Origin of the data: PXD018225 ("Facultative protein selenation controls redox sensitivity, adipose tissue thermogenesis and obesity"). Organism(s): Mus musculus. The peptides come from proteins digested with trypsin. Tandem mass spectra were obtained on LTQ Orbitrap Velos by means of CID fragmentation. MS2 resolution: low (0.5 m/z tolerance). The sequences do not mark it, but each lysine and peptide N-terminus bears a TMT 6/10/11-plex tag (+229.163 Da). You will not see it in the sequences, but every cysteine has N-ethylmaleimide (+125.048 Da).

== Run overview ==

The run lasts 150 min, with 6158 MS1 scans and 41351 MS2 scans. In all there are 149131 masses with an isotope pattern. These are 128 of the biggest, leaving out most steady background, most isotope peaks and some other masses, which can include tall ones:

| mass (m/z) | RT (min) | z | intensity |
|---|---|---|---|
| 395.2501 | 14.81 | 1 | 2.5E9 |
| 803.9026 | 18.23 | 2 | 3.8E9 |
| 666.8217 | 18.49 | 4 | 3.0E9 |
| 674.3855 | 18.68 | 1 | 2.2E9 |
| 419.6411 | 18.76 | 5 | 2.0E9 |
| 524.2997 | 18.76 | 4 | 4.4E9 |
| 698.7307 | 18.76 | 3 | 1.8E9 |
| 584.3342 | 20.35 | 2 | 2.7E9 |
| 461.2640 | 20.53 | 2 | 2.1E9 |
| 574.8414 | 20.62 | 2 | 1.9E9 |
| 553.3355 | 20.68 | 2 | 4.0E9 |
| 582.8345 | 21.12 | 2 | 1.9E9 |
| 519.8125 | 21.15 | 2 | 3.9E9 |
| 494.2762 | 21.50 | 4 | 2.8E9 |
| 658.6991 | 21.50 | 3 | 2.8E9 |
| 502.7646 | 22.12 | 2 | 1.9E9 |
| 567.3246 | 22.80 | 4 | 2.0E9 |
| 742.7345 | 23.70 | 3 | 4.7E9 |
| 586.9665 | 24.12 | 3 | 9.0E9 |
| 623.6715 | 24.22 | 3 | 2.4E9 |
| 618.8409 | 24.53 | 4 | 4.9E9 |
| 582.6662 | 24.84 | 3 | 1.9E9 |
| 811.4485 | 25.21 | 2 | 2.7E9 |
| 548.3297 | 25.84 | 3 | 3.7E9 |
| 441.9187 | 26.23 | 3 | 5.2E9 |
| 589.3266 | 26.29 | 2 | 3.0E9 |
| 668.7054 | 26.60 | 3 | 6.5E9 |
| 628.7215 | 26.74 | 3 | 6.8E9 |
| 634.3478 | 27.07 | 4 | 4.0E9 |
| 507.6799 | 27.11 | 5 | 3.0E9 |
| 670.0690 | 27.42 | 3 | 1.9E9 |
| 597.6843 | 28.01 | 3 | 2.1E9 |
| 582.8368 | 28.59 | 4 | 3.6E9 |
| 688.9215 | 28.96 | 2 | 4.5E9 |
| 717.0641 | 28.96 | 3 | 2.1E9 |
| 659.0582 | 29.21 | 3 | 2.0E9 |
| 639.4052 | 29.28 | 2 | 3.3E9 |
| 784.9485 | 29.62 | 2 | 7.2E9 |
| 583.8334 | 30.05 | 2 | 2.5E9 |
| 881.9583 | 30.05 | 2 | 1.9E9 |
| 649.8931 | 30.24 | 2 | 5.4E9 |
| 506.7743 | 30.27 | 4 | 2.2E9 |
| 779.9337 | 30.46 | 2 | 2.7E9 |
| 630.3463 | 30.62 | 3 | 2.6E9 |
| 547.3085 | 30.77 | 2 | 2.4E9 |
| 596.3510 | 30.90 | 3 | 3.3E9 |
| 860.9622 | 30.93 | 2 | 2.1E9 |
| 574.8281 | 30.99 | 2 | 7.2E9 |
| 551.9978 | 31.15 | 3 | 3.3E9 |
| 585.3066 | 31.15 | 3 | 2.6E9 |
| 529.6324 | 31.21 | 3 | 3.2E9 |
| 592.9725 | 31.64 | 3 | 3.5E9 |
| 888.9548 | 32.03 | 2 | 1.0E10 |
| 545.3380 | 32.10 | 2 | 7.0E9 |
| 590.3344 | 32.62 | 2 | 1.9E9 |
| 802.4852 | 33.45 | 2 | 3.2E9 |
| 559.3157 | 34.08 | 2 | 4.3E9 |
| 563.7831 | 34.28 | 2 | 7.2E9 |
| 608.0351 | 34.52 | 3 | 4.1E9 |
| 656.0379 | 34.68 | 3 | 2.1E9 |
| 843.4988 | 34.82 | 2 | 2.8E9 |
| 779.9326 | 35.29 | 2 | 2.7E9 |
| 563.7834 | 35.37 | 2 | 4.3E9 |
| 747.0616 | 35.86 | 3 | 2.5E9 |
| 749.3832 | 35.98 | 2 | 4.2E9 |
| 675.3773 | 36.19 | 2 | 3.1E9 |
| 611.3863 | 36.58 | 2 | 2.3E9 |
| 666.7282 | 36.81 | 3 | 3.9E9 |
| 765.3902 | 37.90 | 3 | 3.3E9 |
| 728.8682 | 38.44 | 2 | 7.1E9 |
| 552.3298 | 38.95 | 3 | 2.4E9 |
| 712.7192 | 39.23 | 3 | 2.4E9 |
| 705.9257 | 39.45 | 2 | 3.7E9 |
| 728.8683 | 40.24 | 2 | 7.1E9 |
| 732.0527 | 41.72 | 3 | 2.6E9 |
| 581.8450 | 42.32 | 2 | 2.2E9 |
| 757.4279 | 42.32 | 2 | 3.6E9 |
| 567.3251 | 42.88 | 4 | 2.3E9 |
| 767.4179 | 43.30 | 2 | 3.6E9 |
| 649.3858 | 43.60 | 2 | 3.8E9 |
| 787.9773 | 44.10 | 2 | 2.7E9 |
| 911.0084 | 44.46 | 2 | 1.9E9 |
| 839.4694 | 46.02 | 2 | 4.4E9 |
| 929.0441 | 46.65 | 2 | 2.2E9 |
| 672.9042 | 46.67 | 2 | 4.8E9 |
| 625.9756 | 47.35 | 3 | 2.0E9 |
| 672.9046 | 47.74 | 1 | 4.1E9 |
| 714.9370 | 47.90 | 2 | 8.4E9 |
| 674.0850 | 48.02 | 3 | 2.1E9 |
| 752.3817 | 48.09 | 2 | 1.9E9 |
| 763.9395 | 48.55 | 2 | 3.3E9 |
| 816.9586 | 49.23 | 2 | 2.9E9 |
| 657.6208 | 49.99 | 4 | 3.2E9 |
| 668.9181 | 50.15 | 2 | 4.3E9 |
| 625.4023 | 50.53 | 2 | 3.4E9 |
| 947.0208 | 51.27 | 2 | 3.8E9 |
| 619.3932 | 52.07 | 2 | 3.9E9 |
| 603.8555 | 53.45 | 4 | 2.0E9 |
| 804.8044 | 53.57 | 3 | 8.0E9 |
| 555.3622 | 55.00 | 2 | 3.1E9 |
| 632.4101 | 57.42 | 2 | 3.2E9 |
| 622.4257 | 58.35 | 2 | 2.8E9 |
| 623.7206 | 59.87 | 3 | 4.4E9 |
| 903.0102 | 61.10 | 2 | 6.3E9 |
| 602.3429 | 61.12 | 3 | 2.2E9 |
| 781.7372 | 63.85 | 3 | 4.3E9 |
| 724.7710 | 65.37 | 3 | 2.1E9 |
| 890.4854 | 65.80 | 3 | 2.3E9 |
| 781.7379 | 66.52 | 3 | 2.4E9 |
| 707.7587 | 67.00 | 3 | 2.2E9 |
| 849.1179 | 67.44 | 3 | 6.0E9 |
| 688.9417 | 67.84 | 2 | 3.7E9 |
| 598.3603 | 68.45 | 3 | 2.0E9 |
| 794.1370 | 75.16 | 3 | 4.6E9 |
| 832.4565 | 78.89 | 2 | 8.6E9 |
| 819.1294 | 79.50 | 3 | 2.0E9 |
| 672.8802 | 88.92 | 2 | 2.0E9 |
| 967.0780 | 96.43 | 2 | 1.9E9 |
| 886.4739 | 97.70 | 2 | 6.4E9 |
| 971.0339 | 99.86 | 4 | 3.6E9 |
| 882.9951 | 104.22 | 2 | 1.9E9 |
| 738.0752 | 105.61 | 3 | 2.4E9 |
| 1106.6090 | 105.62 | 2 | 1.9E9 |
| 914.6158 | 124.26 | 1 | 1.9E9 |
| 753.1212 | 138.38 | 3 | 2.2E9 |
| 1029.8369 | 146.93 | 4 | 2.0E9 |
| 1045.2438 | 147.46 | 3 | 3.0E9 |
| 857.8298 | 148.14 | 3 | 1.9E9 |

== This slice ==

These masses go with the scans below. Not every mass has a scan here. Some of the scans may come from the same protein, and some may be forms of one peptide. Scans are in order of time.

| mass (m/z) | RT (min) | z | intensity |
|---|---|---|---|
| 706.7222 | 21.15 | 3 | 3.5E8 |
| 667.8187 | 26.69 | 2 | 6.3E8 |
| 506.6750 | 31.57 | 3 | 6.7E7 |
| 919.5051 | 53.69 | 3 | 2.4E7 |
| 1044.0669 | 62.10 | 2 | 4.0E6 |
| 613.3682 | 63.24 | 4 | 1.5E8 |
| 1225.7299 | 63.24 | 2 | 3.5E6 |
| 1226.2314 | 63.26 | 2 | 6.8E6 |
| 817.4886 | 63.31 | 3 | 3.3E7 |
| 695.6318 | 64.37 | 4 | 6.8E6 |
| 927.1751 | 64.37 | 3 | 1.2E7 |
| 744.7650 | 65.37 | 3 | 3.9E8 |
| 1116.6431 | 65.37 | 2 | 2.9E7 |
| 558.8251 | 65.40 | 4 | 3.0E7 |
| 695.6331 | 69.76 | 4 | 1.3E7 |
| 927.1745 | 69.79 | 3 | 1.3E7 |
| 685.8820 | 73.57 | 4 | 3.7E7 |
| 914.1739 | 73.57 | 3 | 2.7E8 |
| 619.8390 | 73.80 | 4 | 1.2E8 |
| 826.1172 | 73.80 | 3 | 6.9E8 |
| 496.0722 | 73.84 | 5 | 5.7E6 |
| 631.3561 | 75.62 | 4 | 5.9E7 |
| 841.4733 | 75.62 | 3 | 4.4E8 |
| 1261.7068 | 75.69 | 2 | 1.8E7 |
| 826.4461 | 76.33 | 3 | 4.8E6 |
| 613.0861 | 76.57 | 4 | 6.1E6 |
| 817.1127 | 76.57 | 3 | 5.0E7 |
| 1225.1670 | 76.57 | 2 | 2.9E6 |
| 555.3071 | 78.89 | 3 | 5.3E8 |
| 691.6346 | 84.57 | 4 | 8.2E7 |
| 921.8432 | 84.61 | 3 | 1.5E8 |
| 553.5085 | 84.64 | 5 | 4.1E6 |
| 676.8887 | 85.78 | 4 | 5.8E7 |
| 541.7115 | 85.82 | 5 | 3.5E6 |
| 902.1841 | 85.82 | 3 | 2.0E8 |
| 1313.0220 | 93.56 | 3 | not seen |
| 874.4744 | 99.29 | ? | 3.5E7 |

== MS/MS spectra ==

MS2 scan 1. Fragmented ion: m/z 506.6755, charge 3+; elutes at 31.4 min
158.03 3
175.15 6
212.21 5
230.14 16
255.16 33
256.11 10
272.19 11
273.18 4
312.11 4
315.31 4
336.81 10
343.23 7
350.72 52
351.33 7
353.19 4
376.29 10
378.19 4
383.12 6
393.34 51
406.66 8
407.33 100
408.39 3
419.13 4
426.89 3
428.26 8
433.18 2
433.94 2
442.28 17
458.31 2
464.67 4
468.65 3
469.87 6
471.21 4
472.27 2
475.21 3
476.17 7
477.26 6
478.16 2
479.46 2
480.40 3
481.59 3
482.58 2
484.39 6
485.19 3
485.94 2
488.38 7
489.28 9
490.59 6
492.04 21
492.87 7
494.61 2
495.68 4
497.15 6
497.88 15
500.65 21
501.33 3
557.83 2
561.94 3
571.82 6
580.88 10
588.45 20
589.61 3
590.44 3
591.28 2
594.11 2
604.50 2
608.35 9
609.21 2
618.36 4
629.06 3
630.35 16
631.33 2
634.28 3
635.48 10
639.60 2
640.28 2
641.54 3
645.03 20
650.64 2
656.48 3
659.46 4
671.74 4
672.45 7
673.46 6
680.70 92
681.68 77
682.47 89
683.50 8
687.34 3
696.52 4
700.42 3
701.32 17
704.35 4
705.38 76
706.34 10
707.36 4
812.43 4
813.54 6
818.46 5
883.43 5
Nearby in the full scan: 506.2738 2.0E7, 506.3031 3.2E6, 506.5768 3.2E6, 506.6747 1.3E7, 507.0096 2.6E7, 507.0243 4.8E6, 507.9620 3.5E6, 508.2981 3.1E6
Explained peaks:
y1: 376.29
y3: 608.35
y4: 705.38
y5: 818.46
y6++: 588.45
b1: 343.23
b2: 700.42
b2++: 350.72
b3: 813.54
b3++: 407.33
y2-H2O: 489.28
b2-H2O: 682.47
prec-H2O+++: 500.65
y3 13C: 609.21
y4 13C: 706.34
Top candidate: IKIPTMK
Est. probability: 0.95
Runners-up: none close

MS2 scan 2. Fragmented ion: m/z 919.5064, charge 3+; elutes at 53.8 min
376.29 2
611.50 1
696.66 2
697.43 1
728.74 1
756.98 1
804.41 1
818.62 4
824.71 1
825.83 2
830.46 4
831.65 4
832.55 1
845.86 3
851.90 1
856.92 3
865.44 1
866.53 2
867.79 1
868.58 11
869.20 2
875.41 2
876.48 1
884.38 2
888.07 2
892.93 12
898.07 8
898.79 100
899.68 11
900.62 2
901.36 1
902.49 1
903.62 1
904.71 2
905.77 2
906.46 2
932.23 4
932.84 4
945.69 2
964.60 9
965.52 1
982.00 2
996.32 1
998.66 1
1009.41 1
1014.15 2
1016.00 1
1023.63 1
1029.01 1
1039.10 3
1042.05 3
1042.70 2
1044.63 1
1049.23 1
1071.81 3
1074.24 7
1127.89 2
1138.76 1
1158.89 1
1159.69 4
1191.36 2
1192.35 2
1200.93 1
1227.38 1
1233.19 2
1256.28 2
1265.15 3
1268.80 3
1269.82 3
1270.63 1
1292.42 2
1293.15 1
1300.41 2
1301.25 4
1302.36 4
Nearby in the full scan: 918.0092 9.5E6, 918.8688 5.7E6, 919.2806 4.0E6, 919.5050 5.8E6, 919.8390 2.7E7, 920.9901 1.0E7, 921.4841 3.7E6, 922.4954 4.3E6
Explained peaks:
y5: 830.46
b7: 1269.82
b12++: 856.92
b7 13C: 1270.63
Top candidate: FSM(ox)PGFKGEGAEVDVNLQK
Est. probability: 0.90
Runners-up: none close

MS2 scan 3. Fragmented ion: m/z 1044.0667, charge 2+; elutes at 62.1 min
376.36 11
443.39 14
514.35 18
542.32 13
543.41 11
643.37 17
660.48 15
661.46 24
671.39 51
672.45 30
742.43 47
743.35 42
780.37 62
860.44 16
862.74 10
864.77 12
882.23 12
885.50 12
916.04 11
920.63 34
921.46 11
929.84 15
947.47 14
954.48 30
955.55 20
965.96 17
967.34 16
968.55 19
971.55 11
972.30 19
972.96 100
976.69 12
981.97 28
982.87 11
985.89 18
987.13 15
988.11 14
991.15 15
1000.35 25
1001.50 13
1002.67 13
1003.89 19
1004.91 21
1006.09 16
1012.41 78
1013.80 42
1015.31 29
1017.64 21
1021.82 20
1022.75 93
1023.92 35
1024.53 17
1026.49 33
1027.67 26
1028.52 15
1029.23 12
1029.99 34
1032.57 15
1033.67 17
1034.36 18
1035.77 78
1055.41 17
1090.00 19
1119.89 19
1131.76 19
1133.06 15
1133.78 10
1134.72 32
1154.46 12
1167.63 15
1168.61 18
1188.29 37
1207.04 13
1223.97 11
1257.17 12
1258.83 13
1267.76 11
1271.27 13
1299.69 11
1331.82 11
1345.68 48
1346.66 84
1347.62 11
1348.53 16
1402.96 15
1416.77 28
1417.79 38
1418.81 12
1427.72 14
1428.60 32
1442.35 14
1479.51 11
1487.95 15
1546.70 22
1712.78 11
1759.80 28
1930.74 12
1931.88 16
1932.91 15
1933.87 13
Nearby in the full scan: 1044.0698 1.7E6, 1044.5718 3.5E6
Explained peaks:
y1: 376.36
y5: 660.48
y7: 920.63
y11: 1345.68
y12: 1416.77
b2: 443.39
b3: 542.32
b4: 671.39
b5: 742.43
b7: 954.48
b9: 1167.63
b11: 1427.72
a3: 514.35
a4 or y5-NH3: 643.37
y7 13C: 921.46
b7 13C: 955.55
Top candidate: VNVEAPN(deam)VNMEGLGGK
Est. probability: 0.80
Runners-up: VNVEAPNVN(deam)MEGLGGK (confidence 0.15)
Too few site-determining ions to place the modification firmly.

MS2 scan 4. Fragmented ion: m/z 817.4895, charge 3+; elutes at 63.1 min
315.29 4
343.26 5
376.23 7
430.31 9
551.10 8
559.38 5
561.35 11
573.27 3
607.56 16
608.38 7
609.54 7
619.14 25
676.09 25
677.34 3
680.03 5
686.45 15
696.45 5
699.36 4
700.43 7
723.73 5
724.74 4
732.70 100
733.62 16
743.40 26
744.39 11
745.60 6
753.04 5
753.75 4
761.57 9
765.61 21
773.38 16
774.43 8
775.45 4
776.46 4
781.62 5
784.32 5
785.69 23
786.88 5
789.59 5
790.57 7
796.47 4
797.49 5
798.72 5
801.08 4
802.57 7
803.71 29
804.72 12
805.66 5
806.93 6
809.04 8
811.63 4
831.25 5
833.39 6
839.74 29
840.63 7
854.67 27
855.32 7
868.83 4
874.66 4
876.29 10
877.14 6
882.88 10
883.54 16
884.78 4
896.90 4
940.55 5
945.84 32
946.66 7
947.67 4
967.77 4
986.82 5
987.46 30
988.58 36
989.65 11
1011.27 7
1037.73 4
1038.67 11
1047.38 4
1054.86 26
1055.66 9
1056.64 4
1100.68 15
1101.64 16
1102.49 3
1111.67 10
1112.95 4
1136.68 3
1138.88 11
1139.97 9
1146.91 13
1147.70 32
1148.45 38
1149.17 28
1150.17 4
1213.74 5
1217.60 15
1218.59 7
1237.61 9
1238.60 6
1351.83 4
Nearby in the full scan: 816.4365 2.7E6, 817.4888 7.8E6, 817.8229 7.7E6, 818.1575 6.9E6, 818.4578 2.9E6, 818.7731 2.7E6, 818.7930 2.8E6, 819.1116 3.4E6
Explained peaks:
y1: 376.23
y4: 686.45
y5: 743.40
y6: 1100.68
y7: 1213.74
y7++: 607.56
y9++: 732.70
y11++: 839.74
y13++: 945.84
y15++: 1054.86
b1: 343.26
b2: 430.31
b3: 561.35
b5: 773.38
b7: 987.46
b9: 1237.61
b9++: 619.14
b11++: 854.67
b12++: 882.88
b14++: 988.58
a1: 315.29
y8++ or b10++: 676.09
y5 13C: 744.39
b5 13C: 774.43
b9 13C: 1238.60
Top candidate: ISMPDVDLHLKGPNVK
Est. probability: 0.99
Runners-up: none close

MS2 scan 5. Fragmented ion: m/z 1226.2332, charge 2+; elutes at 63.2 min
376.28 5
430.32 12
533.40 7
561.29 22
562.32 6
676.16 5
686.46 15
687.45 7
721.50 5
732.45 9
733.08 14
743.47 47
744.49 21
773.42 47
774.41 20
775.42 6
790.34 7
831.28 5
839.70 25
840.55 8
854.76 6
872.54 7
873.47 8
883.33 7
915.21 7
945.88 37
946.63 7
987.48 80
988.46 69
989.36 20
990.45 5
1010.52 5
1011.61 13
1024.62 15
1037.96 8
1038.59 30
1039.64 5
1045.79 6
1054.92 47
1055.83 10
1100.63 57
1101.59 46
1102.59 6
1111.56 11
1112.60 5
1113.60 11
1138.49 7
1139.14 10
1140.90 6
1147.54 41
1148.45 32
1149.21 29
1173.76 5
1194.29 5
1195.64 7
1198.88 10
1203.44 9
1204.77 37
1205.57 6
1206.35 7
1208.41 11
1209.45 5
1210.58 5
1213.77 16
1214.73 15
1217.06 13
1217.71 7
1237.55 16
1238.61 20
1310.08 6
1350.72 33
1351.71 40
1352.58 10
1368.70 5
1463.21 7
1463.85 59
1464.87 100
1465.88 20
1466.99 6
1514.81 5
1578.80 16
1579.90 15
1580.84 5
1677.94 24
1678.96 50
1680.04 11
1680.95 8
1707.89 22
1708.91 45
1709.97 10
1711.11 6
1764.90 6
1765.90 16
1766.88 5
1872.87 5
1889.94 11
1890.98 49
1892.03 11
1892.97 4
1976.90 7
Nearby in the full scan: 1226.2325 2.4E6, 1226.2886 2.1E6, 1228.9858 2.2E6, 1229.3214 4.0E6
Compared with scan 4, the neutral mass is about 1.01 Da heavier. Recurring here: scan 4's b3, b5, b7, b9, y1, y9++, y13++ and y15++.
Explained peaks:
y1: 376.28
y8: 1351.71
y9: 1464.87
y9++: 733.08
y10++: 790.34
y11: 1678.96
y13: 1890.98
y13++: 945.88
y14++: 1011.61
y15++: 1054.92
b2: 430.32
b3: 561.29
b5: 773.42
b6: 872.54
b7: 987.48
b8: 1100.63
b9: 1237.55
b10: 1350.72
b11: 1707.89
b12: 1764.90
b14: 1976.90
b15++: 1038.59
a3: 533.40
prec-H2O++: 1217.06
b3 13C: 562.32
b5 13C: 774.41
y8 13C: 1352.58
y9 13C: 1465.88
y11 13C: 1680.04
y13 13C: 1892.03
Top candidate: ISMPDVDLHLKGPN(deam)VK
Est. probability: 0.90
Runners-up: none close

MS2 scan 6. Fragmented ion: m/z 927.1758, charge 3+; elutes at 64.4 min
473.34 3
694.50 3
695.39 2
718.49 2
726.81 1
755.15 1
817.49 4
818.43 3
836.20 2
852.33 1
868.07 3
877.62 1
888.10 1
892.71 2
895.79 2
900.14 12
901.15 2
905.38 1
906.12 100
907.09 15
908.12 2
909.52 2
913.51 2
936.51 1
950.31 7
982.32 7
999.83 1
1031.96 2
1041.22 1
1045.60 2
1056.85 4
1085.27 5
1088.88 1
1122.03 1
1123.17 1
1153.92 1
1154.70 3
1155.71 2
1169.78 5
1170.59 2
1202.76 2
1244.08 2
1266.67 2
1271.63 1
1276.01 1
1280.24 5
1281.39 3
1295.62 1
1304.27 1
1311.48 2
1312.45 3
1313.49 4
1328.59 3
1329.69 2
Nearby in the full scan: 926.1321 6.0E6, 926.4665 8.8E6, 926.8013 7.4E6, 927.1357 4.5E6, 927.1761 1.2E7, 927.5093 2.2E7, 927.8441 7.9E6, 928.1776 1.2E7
Explained peaks:
y2: 473.34
y5: 817.49
y10: 1328.59
y16++: 1085.27
b12++: 868.07
b14++: 982.32
y5 13C: 818.43
y10 13C: 1329.69
Top candidate: FSM(ox)PSLKGEGPELDVNMPK
Est. probability: 0.90
Runners-up: none close

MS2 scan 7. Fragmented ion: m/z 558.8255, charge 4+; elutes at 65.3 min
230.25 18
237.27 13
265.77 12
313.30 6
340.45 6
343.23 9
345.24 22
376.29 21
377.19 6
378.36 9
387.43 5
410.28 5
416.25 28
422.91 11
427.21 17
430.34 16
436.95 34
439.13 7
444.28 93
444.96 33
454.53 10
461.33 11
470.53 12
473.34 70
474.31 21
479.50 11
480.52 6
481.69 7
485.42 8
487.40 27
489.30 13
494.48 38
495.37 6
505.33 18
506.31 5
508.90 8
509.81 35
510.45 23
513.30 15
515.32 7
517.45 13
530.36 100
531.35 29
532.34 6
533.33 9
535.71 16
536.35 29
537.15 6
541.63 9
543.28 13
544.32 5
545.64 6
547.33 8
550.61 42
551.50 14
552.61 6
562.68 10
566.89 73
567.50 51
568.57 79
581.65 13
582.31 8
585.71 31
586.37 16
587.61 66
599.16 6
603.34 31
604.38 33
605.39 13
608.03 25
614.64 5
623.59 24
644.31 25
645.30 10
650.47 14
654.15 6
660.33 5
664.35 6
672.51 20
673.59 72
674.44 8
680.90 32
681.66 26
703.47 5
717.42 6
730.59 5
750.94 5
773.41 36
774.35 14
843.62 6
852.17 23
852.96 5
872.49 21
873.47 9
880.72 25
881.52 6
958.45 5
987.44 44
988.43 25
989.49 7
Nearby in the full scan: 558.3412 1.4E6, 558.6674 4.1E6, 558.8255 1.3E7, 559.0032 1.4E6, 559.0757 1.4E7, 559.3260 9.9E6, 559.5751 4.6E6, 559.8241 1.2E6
Explained peaks:
y1: 376.29
y2: 473.34
y3: 530.36
y4++: 444.28
y5++: 509.81
y6++: 566.89
y7++: 623.59
y8++: 680.90
y8+++: 454.53
y9++: 730.59
b1: 343.23
b2: 430.34
b5: 773.41
b6: 872.49
b7: 987.44
b7++: 494.48
b8++: 550.61
b9++: 608.03
b10++: 673.59
b11++: 852.17
b12++: 880.72
y3-NH3: 513.30
b3-H2O: 543.28
b7-H2O++: 485.42
a3: 533.33
y1 13C: 377.19
y2 13C: 474.31
y3 13C: 531.35
b3-H2O 13C: 544.32
b5 13C: 774.35
b6 13C: 873.47
b7 13C: 988.43
Top candidate: ISMPDVDLNMKGPK
Est. probability: 0.99
Runners-up: none close

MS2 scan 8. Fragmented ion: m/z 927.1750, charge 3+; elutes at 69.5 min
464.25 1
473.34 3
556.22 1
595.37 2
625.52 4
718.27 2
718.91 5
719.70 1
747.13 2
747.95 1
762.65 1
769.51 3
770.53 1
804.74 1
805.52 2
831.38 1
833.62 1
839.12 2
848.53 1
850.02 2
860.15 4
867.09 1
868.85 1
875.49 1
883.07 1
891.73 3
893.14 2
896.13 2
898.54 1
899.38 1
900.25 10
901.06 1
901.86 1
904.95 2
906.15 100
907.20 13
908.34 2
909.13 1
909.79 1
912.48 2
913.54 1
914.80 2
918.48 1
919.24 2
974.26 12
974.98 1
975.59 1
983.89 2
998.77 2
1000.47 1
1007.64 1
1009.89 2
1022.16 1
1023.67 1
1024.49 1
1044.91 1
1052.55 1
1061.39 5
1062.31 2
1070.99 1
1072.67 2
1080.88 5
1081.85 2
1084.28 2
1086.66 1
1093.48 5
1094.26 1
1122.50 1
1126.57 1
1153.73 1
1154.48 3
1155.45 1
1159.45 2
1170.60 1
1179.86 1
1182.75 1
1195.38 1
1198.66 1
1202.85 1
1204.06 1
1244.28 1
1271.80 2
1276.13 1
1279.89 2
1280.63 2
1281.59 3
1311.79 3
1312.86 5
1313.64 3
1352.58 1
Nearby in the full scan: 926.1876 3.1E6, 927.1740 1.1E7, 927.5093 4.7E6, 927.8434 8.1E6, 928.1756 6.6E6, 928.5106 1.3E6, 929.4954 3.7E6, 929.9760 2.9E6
Explained peaks:
y2: 473.34
y16++: 1093.48
b7++: 625.52
b10++: 747.13
b12++: 860.15
b14++: 974.26
b16++: 1080.88
Top candidate: FSMPSLKGEGPELDVNM(ox)PK
Est. probability: 0.99
Runners-up: none close

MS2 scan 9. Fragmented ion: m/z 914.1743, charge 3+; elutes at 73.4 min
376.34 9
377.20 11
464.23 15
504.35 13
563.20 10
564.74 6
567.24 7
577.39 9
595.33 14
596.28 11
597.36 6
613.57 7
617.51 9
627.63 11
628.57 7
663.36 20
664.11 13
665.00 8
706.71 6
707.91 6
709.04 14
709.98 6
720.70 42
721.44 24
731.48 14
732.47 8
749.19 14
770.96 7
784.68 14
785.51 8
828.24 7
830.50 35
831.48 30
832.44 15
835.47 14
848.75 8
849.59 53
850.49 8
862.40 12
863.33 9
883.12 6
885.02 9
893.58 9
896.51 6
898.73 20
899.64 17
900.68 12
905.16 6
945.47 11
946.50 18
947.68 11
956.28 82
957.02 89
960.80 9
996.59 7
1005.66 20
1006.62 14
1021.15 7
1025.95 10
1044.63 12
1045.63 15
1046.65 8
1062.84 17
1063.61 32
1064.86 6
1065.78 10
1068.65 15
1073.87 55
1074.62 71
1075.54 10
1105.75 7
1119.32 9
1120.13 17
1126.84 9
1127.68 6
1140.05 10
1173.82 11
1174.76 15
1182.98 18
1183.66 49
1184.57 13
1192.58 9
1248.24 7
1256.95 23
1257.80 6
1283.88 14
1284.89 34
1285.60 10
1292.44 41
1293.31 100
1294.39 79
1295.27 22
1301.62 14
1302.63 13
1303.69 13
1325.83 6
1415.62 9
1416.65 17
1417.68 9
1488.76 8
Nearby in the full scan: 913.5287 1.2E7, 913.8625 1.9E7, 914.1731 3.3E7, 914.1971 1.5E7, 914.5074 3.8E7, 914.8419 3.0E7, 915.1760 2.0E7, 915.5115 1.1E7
Explained peaks:
y1: 376.34
y2: 504.35
y3: 617.51
y4: 731.48
y5: 830.50
y6: 945.47
y7: 1044.63
y10: 1301.62
y16++: 1073.87
b1: 377.20
b2: 464.23
b3: 595.33
b6: 896.51
b7++: 627.63
b9++: 720.70
b11++: 784.68
b13++: 898.73
b14++: 956.28
b15++: 1005.66
b16++: 1062.84
b17++: 1119.32
b3-H2O: 577.39
a3: 567.24
b10++ or b5: 749.19
y8 or y18-H2O++: 1173.82
y18++ or b18++: 1182.98
y4 13C: 732.47
y10 13C: 1302.63
Top candidate: FSMPGFKGEGAEVDVNLQK
Est. probability: 0.99
Runners-up: none close

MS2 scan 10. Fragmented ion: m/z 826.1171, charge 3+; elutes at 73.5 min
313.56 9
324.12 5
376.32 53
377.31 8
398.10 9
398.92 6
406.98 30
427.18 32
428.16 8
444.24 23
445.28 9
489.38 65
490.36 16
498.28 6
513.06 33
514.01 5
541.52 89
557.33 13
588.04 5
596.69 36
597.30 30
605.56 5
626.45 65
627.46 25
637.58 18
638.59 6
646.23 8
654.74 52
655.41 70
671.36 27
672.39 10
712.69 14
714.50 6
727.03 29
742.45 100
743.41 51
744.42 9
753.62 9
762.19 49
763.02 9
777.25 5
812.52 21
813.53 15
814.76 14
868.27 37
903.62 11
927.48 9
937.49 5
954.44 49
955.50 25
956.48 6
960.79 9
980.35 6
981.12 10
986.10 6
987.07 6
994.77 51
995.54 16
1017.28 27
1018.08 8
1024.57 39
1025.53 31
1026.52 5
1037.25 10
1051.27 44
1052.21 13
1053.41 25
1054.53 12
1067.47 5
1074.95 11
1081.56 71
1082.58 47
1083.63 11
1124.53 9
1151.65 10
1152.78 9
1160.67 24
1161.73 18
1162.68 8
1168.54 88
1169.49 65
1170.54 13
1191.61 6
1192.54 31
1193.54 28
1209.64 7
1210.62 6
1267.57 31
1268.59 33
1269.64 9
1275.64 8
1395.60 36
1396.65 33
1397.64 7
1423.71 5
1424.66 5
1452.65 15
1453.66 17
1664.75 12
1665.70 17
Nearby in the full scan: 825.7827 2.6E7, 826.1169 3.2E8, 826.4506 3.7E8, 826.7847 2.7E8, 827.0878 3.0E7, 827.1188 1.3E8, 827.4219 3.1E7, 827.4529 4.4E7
Explained peaks:
y1: 376.32
y2: 489.38
y3: 626.45
y4: 812.52
y4++: 406.98
y5: 927.48
y6: 1024.57
y6++: 513.06
y7: 1081.56
y7++: 541.52
y8: 1209.64
y8++: 605.56
y9++: 654.74
y10: 1423.71
y10++: 712.69
y11++: 762.19
y13++: 868.27
y14++: 903.62
y15++: 960.79
y16++: 1017.28
y17++: 1074.95
b2: 444.24
b3: 557.33
b4: 671.36
b5: 742.45
b7: 954.44
b9: 1168.54
b10: 1267.57
b11: 1395.60
b12: 1452.65
b12++: 727.03
b14: 1664.75
b16++: 994.77
b17++: 1051.27
y8-H2O: 1191.61
b7-NH3: 937.49
a5: 714.50
y1 13C: 377.31
b2 13C: 445.28
y2 13C: 490.36
y3 13C: 627.46
b4 13C: 672.39
b5 13C: 743.41
b7 13C: 955.50
y6 13C: 1025.53
y7 13C: 1082.58
b9 13C: 1169.49
y8 13C: 1210.62
b11 13C: 1396.65
y10 13C: 1424.66
b12 13C: 1453.66
Top candidate: VDINAPDVDVQGPDWHLK
Est. probability: 0.99
Runners-up: none close

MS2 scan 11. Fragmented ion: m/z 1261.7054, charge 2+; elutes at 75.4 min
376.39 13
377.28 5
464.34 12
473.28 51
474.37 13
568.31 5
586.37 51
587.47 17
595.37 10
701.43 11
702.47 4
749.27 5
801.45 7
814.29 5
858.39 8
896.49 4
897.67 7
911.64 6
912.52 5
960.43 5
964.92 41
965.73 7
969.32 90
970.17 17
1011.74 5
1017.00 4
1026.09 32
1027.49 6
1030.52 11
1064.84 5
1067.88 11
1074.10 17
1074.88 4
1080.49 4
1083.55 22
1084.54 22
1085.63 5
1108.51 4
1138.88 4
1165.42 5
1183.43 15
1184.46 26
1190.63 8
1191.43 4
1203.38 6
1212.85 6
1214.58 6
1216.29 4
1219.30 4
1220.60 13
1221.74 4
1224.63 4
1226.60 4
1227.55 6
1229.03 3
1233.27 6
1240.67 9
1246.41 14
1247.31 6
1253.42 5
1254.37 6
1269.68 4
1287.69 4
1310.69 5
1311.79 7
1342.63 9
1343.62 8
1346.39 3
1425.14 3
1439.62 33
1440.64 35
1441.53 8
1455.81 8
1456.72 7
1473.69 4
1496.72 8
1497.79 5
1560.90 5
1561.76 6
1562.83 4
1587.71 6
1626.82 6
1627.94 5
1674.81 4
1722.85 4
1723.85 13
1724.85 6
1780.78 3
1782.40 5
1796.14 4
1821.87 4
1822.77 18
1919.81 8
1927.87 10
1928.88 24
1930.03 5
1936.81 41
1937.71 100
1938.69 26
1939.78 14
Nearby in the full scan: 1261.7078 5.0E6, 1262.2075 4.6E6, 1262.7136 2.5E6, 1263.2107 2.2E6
Explained peaks:
y1: 376.39
y2: 473.28
y3: 586.37
y4: 701.43
y8: 1083.55
y10: 1269.68
y11: 1626.82
y14: 1927.87
y14++: 964.92
y15++: 1030.52
b2: 464.34
b3: 595.37
b5: 749.27
b6: 896.49
b8: 1310.69
b9: 1439.62
b10: 1496.72
b12: 1722.85
b13: 1821.87
b14: 1936.81
b14++: 969.32
y3-H2O: 568.31
b14-NH3: 1919.81
y2 13C: 474.37
y3 13C: 587.47
y4 13C: 702.47
b9 13C: 1440.64
b10 13C: 1497.79
y11 13C: 1627.94
Top candidate: FSMPGFKGEGPEVDIPK
Est. probability: 0.99
Runners-up: none close

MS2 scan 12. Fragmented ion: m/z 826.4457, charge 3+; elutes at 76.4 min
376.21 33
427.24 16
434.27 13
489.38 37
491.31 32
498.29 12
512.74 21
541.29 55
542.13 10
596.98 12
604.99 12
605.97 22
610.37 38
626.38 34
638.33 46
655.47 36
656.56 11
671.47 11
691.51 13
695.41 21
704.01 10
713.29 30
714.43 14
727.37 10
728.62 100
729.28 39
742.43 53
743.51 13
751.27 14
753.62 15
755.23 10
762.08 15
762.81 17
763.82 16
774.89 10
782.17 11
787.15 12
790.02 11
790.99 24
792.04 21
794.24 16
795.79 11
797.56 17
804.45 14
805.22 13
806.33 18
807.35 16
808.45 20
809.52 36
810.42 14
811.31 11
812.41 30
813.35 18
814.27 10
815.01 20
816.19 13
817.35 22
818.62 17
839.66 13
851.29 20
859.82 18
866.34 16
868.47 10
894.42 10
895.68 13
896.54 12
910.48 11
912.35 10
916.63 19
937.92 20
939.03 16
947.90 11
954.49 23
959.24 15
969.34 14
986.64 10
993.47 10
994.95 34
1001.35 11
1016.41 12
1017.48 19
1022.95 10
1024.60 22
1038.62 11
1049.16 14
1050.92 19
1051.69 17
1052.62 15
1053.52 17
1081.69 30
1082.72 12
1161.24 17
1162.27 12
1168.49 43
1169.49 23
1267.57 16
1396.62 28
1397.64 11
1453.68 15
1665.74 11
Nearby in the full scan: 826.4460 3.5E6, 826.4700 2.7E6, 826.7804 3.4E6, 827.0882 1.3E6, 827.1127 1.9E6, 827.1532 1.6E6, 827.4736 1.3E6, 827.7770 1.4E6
Relative to scan 10, the neutral mass is about 0.99 Da heavier. Shared peaks include scan 10's y2, y3, y4, y6, y7, y8++, y13++ and y16++.
Explained peaks:
y1: 376.21
y2: 489.38
y3: 626.38
y4: 812.41
y6: 1024.60
y7: 1081.69
y8++: 605.97
y9++: 655.47
y10++: 713.29
y13++: 868.47
y16++: 1017.48
b4: 671.47
b5: 742.43
b7: 954.49
b8: 1053.52
b9: 1168.49
b10: 1267.57
b11: 1396.62
b12: 1453.68
b12++: 727.37
b14: 1665.74
b16++: 994.95
y5-NH3: 910.48
b5 13C: 743.51
y4 13C: 813.35
y7 13C: 1082.72
b9 13C: 1169.49
b11 13C: 1397.64
Top candidate: VDINAPDVDVQ(deam)GPDWHLK
Est. probability: 0.99
Runners-up: none close

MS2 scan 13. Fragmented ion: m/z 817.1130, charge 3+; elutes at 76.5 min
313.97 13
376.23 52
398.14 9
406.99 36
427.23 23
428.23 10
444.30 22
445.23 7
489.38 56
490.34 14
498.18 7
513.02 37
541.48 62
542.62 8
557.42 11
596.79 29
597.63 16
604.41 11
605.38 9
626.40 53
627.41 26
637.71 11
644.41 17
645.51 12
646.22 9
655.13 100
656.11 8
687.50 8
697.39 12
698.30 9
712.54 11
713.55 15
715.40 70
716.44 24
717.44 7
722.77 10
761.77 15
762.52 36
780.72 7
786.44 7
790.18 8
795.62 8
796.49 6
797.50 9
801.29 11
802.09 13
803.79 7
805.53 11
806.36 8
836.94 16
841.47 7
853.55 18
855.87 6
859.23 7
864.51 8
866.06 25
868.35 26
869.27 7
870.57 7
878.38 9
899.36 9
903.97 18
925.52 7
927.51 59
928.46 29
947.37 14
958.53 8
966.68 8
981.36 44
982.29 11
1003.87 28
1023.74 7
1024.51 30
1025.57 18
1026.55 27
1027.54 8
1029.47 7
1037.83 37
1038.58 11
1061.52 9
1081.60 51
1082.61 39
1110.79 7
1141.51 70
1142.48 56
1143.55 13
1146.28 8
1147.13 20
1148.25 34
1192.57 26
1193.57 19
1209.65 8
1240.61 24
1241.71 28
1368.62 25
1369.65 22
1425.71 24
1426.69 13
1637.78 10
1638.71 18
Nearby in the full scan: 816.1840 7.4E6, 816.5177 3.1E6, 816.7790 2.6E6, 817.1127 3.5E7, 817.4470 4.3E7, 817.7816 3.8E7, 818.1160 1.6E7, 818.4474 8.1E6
Explained peaks:
y1: 376.23
y2: 489.38
y3: 626.40
y6: 1024.51
y6++: 513.02
y7: 1081.60
y7++: 541.48
y8: 1209.65
y9++: 655.13
y10++: 712.54
y17++: 1061.52
b2: 444.30
b3: 557.42
b4: 644.41
b5: 715.40
b8: 1026.55
b9: 1141.51
b10: 1240.61
b11: 1368.62
b12: 1425.71
b12++: 713.55
b16++: 981.36
b17++: 1037.83
y8-NH3: 1192.57
b5-H2O: 697.39
y4++ or b6++: 406.99
y11++ or b13++: 761.77
y5 or b7: 927.51
b14 or y12: 1637.78
b2 13C: 445.23
y2 13C: 490.34
y3 13C: 627.41
b5 13C: 716.44
y6 13C: 1025.57
b8 13C: 1027.54
y7 13C: 1082.61
b9 13C: 1142.48
y8-NH3 13C: 1193.57
b11 13C: 1369.65
b12 13C: 1426.69
Top candidate: VDISAPDVDVQGPDWHLK
Est. probability: 0.99
Runners-up: none close

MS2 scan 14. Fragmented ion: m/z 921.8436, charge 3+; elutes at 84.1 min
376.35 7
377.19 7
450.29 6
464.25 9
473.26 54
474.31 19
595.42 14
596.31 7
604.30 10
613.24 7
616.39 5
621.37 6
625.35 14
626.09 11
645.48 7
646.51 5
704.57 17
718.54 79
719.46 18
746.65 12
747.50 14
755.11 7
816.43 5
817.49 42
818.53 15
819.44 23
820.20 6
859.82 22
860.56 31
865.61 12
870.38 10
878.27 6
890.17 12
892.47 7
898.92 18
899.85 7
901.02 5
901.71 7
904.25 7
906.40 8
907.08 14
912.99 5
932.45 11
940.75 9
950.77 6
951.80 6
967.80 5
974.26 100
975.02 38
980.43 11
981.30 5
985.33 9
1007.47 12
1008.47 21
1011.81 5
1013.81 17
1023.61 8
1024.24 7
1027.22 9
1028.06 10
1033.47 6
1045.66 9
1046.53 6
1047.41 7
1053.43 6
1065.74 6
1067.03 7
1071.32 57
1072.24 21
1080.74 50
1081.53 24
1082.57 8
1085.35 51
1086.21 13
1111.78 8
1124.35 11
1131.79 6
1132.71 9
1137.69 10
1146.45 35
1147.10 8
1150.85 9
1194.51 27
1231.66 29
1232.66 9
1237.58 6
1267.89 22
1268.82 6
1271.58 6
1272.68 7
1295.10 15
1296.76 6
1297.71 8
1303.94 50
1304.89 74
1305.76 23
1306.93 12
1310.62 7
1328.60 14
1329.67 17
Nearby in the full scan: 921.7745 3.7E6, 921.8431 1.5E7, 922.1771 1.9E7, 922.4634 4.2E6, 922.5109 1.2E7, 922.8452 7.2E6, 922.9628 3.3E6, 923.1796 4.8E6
Compared with scan 8, this peptide measures about 15.99 Da lighter. Shared peaks include that scan's b7++, b14++, b16++ and y2. Shifted by that mass, divided by the ion's charge: scan 8's y16++ to 1085.35.
Explained peaks:
y1: 376.35
y2: 473.26
y3: 604.30
y5: 817.49
y6: 932.45
y7: 1045.66
y9: 1271.58
y10: 1328.60
y16++: 1085.35
y17++: 1150.85
b2: 464.25
b3: 595.42
b6: 892.47
b7++: 625.35
b14++: 974.26
b15++: 1023.61
b16++: 1080.74
b17++: 1146.45
b7-H2O: 1231.66
y4 or b9++: 718.54
y18++ or b18++: 1194.51
y2 13C: 474.31
b3 13C: 596.31
y5 13C: 818.53
y7 13C: 1046.53
b7-H2O 13C: 1232.66
Top candidate: FSMPSLKGEGPELDVNMPK
Est. probability: 0.99
Runners-up: none close

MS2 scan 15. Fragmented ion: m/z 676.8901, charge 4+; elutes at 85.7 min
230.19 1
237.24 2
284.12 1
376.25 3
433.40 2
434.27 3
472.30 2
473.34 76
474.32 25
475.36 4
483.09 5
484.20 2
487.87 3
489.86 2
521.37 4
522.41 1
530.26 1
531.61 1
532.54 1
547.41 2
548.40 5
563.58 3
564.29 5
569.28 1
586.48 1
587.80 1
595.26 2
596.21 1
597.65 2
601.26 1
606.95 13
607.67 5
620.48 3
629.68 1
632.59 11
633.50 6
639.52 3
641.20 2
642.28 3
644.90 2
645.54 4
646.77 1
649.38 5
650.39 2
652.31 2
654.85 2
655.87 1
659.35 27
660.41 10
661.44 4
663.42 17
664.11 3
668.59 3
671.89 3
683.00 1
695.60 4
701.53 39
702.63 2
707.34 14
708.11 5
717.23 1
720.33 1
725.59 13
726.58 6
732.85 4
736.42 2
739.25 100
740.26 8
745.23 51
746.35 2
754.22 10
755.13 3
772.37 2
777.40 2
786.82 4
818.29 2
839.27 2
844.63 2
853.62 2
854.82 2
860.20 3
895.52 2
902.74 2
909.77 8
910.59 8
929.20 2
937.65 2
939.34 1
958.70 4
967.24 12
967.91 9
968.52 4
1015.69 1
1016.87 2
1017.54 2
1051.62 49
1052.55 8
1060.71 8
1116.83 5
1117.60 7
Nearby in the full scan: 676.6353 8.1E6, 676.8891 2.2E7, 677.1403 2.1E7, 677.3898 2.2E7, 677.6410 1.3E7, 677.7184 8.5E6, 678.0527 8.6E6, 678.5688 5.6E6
Explained peaks:
y1: 376.25
y2: 473.34
b7++: 632.59
b9++: 725.59
b10++: 754.22
b12++: 860.20
b13++: 909.77
b14++: 967.24
b17++: 1116.83
y2 13C: 474.32
Top candidate: FSMPTLKGEGPDVDVSLPK
Est. probability: 0.98
Runners-up: none close

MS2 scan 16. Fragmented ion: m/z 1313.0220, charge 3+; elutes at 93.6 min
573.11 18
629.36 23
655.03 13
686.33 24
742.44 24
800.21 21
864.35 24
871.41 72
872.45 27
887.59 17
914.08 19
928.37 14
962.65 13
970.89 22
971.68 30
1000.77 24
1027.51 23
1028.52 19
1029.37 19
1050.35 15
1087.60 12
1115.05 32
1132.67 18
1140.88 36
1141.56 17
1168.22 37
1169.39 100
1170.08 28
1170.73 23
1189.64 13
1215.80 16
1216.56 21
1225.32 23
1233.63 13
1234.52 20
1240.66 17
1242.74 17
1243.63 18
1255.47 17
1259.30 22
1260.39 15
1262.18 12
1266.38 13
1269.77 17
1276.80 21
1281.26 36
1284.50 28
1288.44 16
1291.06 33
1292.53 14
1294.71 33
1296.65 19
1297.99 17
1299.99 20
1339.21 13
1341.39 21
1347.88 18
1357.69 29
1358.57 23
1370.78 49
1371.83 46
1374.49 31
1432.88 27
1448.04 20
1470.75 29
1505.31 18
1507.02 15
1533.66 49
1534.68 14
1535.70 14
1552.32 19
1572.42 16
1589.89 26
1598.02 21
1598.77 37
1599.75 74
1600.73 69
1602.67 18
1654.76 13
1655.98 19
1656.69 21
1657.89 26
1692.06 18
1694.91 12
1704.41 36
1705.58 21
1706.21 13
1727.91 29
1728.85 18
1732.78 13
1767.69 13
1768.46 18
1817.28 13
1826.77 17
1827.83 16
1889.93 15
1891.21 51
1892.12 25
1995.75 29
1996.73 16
Explained peaks:
y4: 887.59
y5: 1000.77
y6: 1087.60
y9: 1370.78
y10: 1598.77
y11: 1727.91
y12++: 914.08
y14++: 1027.51
y16++: 1140.88
y17++: 1169.39
y18++: 1233.63
y20++: 1347.88
y23++: 1505.31
y24++: 1533.66
y26++: 1654.76
y28++: 1768.46
b4: 629.36
b5: 742.44
b6: 871.41
b7: 928.37
b10: 1243.63
b14: 1657.89
b20++: 1170.08
b21++: 1284.50
b27++: 1704.41
b28++: 1732.78
y19-H2O++: 1281.26
b6 13C: 872.45
y9 13C: 1371.83
y11 13C: 1728.85
Top candidate: GDINIEGPSMN(deam)IEGPELNVECPEGSLKGPK
Est. probability: 0.40
Runners-up: GDINIEGPSMNIEGPELN(deam)VECPEGSLKGPK (confidence 0.40); something unlisted (confidence 0.20)
Too few site-determining ions to place the modification firmly.

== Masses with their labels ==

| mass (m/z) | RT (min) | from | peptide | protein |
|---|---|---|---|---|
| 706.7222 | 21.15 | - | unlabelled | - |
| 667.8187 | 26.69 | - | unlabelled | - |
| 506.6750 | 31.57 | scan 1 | IKIPTMK | Ahnak |
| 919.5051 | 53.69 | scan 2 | FSM(ox)PGFKGEGAEVDVNLQK | Ahnak |
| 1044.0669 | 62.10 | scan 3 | VNVEAPN(deam)VNMEGLGGK (site uncertain) | Ahnak |
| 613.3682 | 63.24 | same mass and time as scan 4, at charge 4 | ISMPDVDLHLKGPNVK | Ahnak |
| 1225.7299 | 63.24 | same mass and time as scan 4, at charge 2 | ISMPDVDLHLKGPNVK | Ahnak |
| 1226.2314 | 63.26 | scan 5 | ISMPDVDLHLKGPN(deam)VK | Ahnak |
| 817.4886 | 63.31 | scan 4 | ISMPDVDLHLKGPNVK | Ahnak |
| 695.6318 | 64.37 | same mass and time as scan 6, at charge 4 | FSM(ox)PSLKGEGPELDVNMPK | Ahnak |
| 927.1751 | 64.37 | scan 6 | FSM(ox)PSLKGEGPELDVNMPK | Ahnak |
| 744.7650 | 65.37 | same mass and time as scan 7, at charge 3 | ISMPDVDLNMKGPK | Ahnak |
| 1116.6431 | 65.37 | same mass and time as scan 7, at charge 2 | ISMPDVDLNMKGPK | Ahnak |
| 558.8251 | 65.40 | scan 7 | ISMPDVDLNMKGPK | Ahnak |
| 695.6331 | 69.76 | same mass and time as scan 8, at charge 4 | FSMPSLKGEGPELDVNM(ox)PK | Ahnak |
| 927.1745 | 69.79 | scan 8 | FSMPSLKGEGPELDVNM(ox)PK | Ahnak |
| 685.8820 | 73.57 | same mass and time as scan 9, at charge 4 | FSMPGFKGEGAEVDVNLQK | Ahnak |
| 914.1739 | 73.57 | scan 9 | FSMPGFKGEGAEVDVNLQK | Ahnak |
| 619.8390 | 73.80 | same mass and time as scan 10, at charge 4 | VDINAPDVDVQGPDWHLK | Ahnak |
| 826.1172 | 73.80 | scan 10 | VDINAPDVDVQGPDWHLK | Ahnak |
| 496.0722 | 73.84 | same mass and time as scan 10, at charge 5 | VDINAPDVDVQGPDWHLK | Ahnak |
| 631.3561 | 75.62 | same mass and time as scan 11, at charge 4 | FSMPGFKGEGPEVDIPK | Ahnak |
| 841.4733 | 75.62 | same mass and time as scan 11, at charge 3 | FSMPGFKGEGPEVDIPK | Ahnak |
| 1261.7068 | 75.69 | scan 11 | FSMPGFKGEGPEVDIPK | Ahnak |
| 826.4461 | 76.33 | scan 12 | VDINAPDVDVQ(deam)GPDWHLK | Ahnak |
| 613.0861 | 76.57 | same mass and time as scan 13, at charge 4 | VDISAPDVDVQGPDWHLK | Ahnak |
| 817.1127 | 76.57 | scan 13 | VDISAPDVDVQGPDWHLK | Ahnak |
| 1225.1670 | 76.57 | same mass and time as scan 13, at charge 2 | VDISAPDVDVQGPDWHLK | Ahnak |
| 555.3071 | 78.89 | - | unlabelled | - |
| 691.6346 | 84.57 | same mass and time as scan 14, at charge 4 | FSMPSLKGEGPELDVNMPK | Ahnak |
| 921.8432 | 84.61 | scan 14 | FSMPSLKGEGPELDVNMPK | Ahnak |
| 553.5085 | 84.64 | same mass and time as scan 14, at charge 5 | FSMPSLKGEGPELDVNMPK | Ahnak |
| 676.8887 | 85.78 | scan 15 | FSMPTLKGEGPDVDVSLPK | Ahnak |
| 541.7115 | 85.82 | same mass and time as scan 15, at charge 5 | FSMPTLKGEGPDVDVSLPK | Ahnak |
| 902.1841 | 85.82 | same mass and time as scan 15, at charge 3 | FSMPTLKGEGPDVDVSLPK | Ahnak |
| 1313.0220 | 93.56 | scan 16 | GDINIEGPSMN(deam)IEGPELNVECPEGSLKGPK (only a guess) | Ahnak, if the peptide is right |
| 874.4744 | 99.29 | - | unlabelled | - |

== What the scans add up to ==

- Scans 1, 2, 3, 4, 5, 6, 7, 8, 9, 10, 11, 12, 13, 14 and 15: 10 peptides of AHNAK nucleoprotein (Ahnak, E9Q616). These scans cover residues 306-312, 665-680, 817-832, 1005-1023, 1133-1151, 1194-1207, 1235-1252, 1513-1529, 1637-1655 and 2478-2495 of its 5656 residues. Scan 16 may belong here too.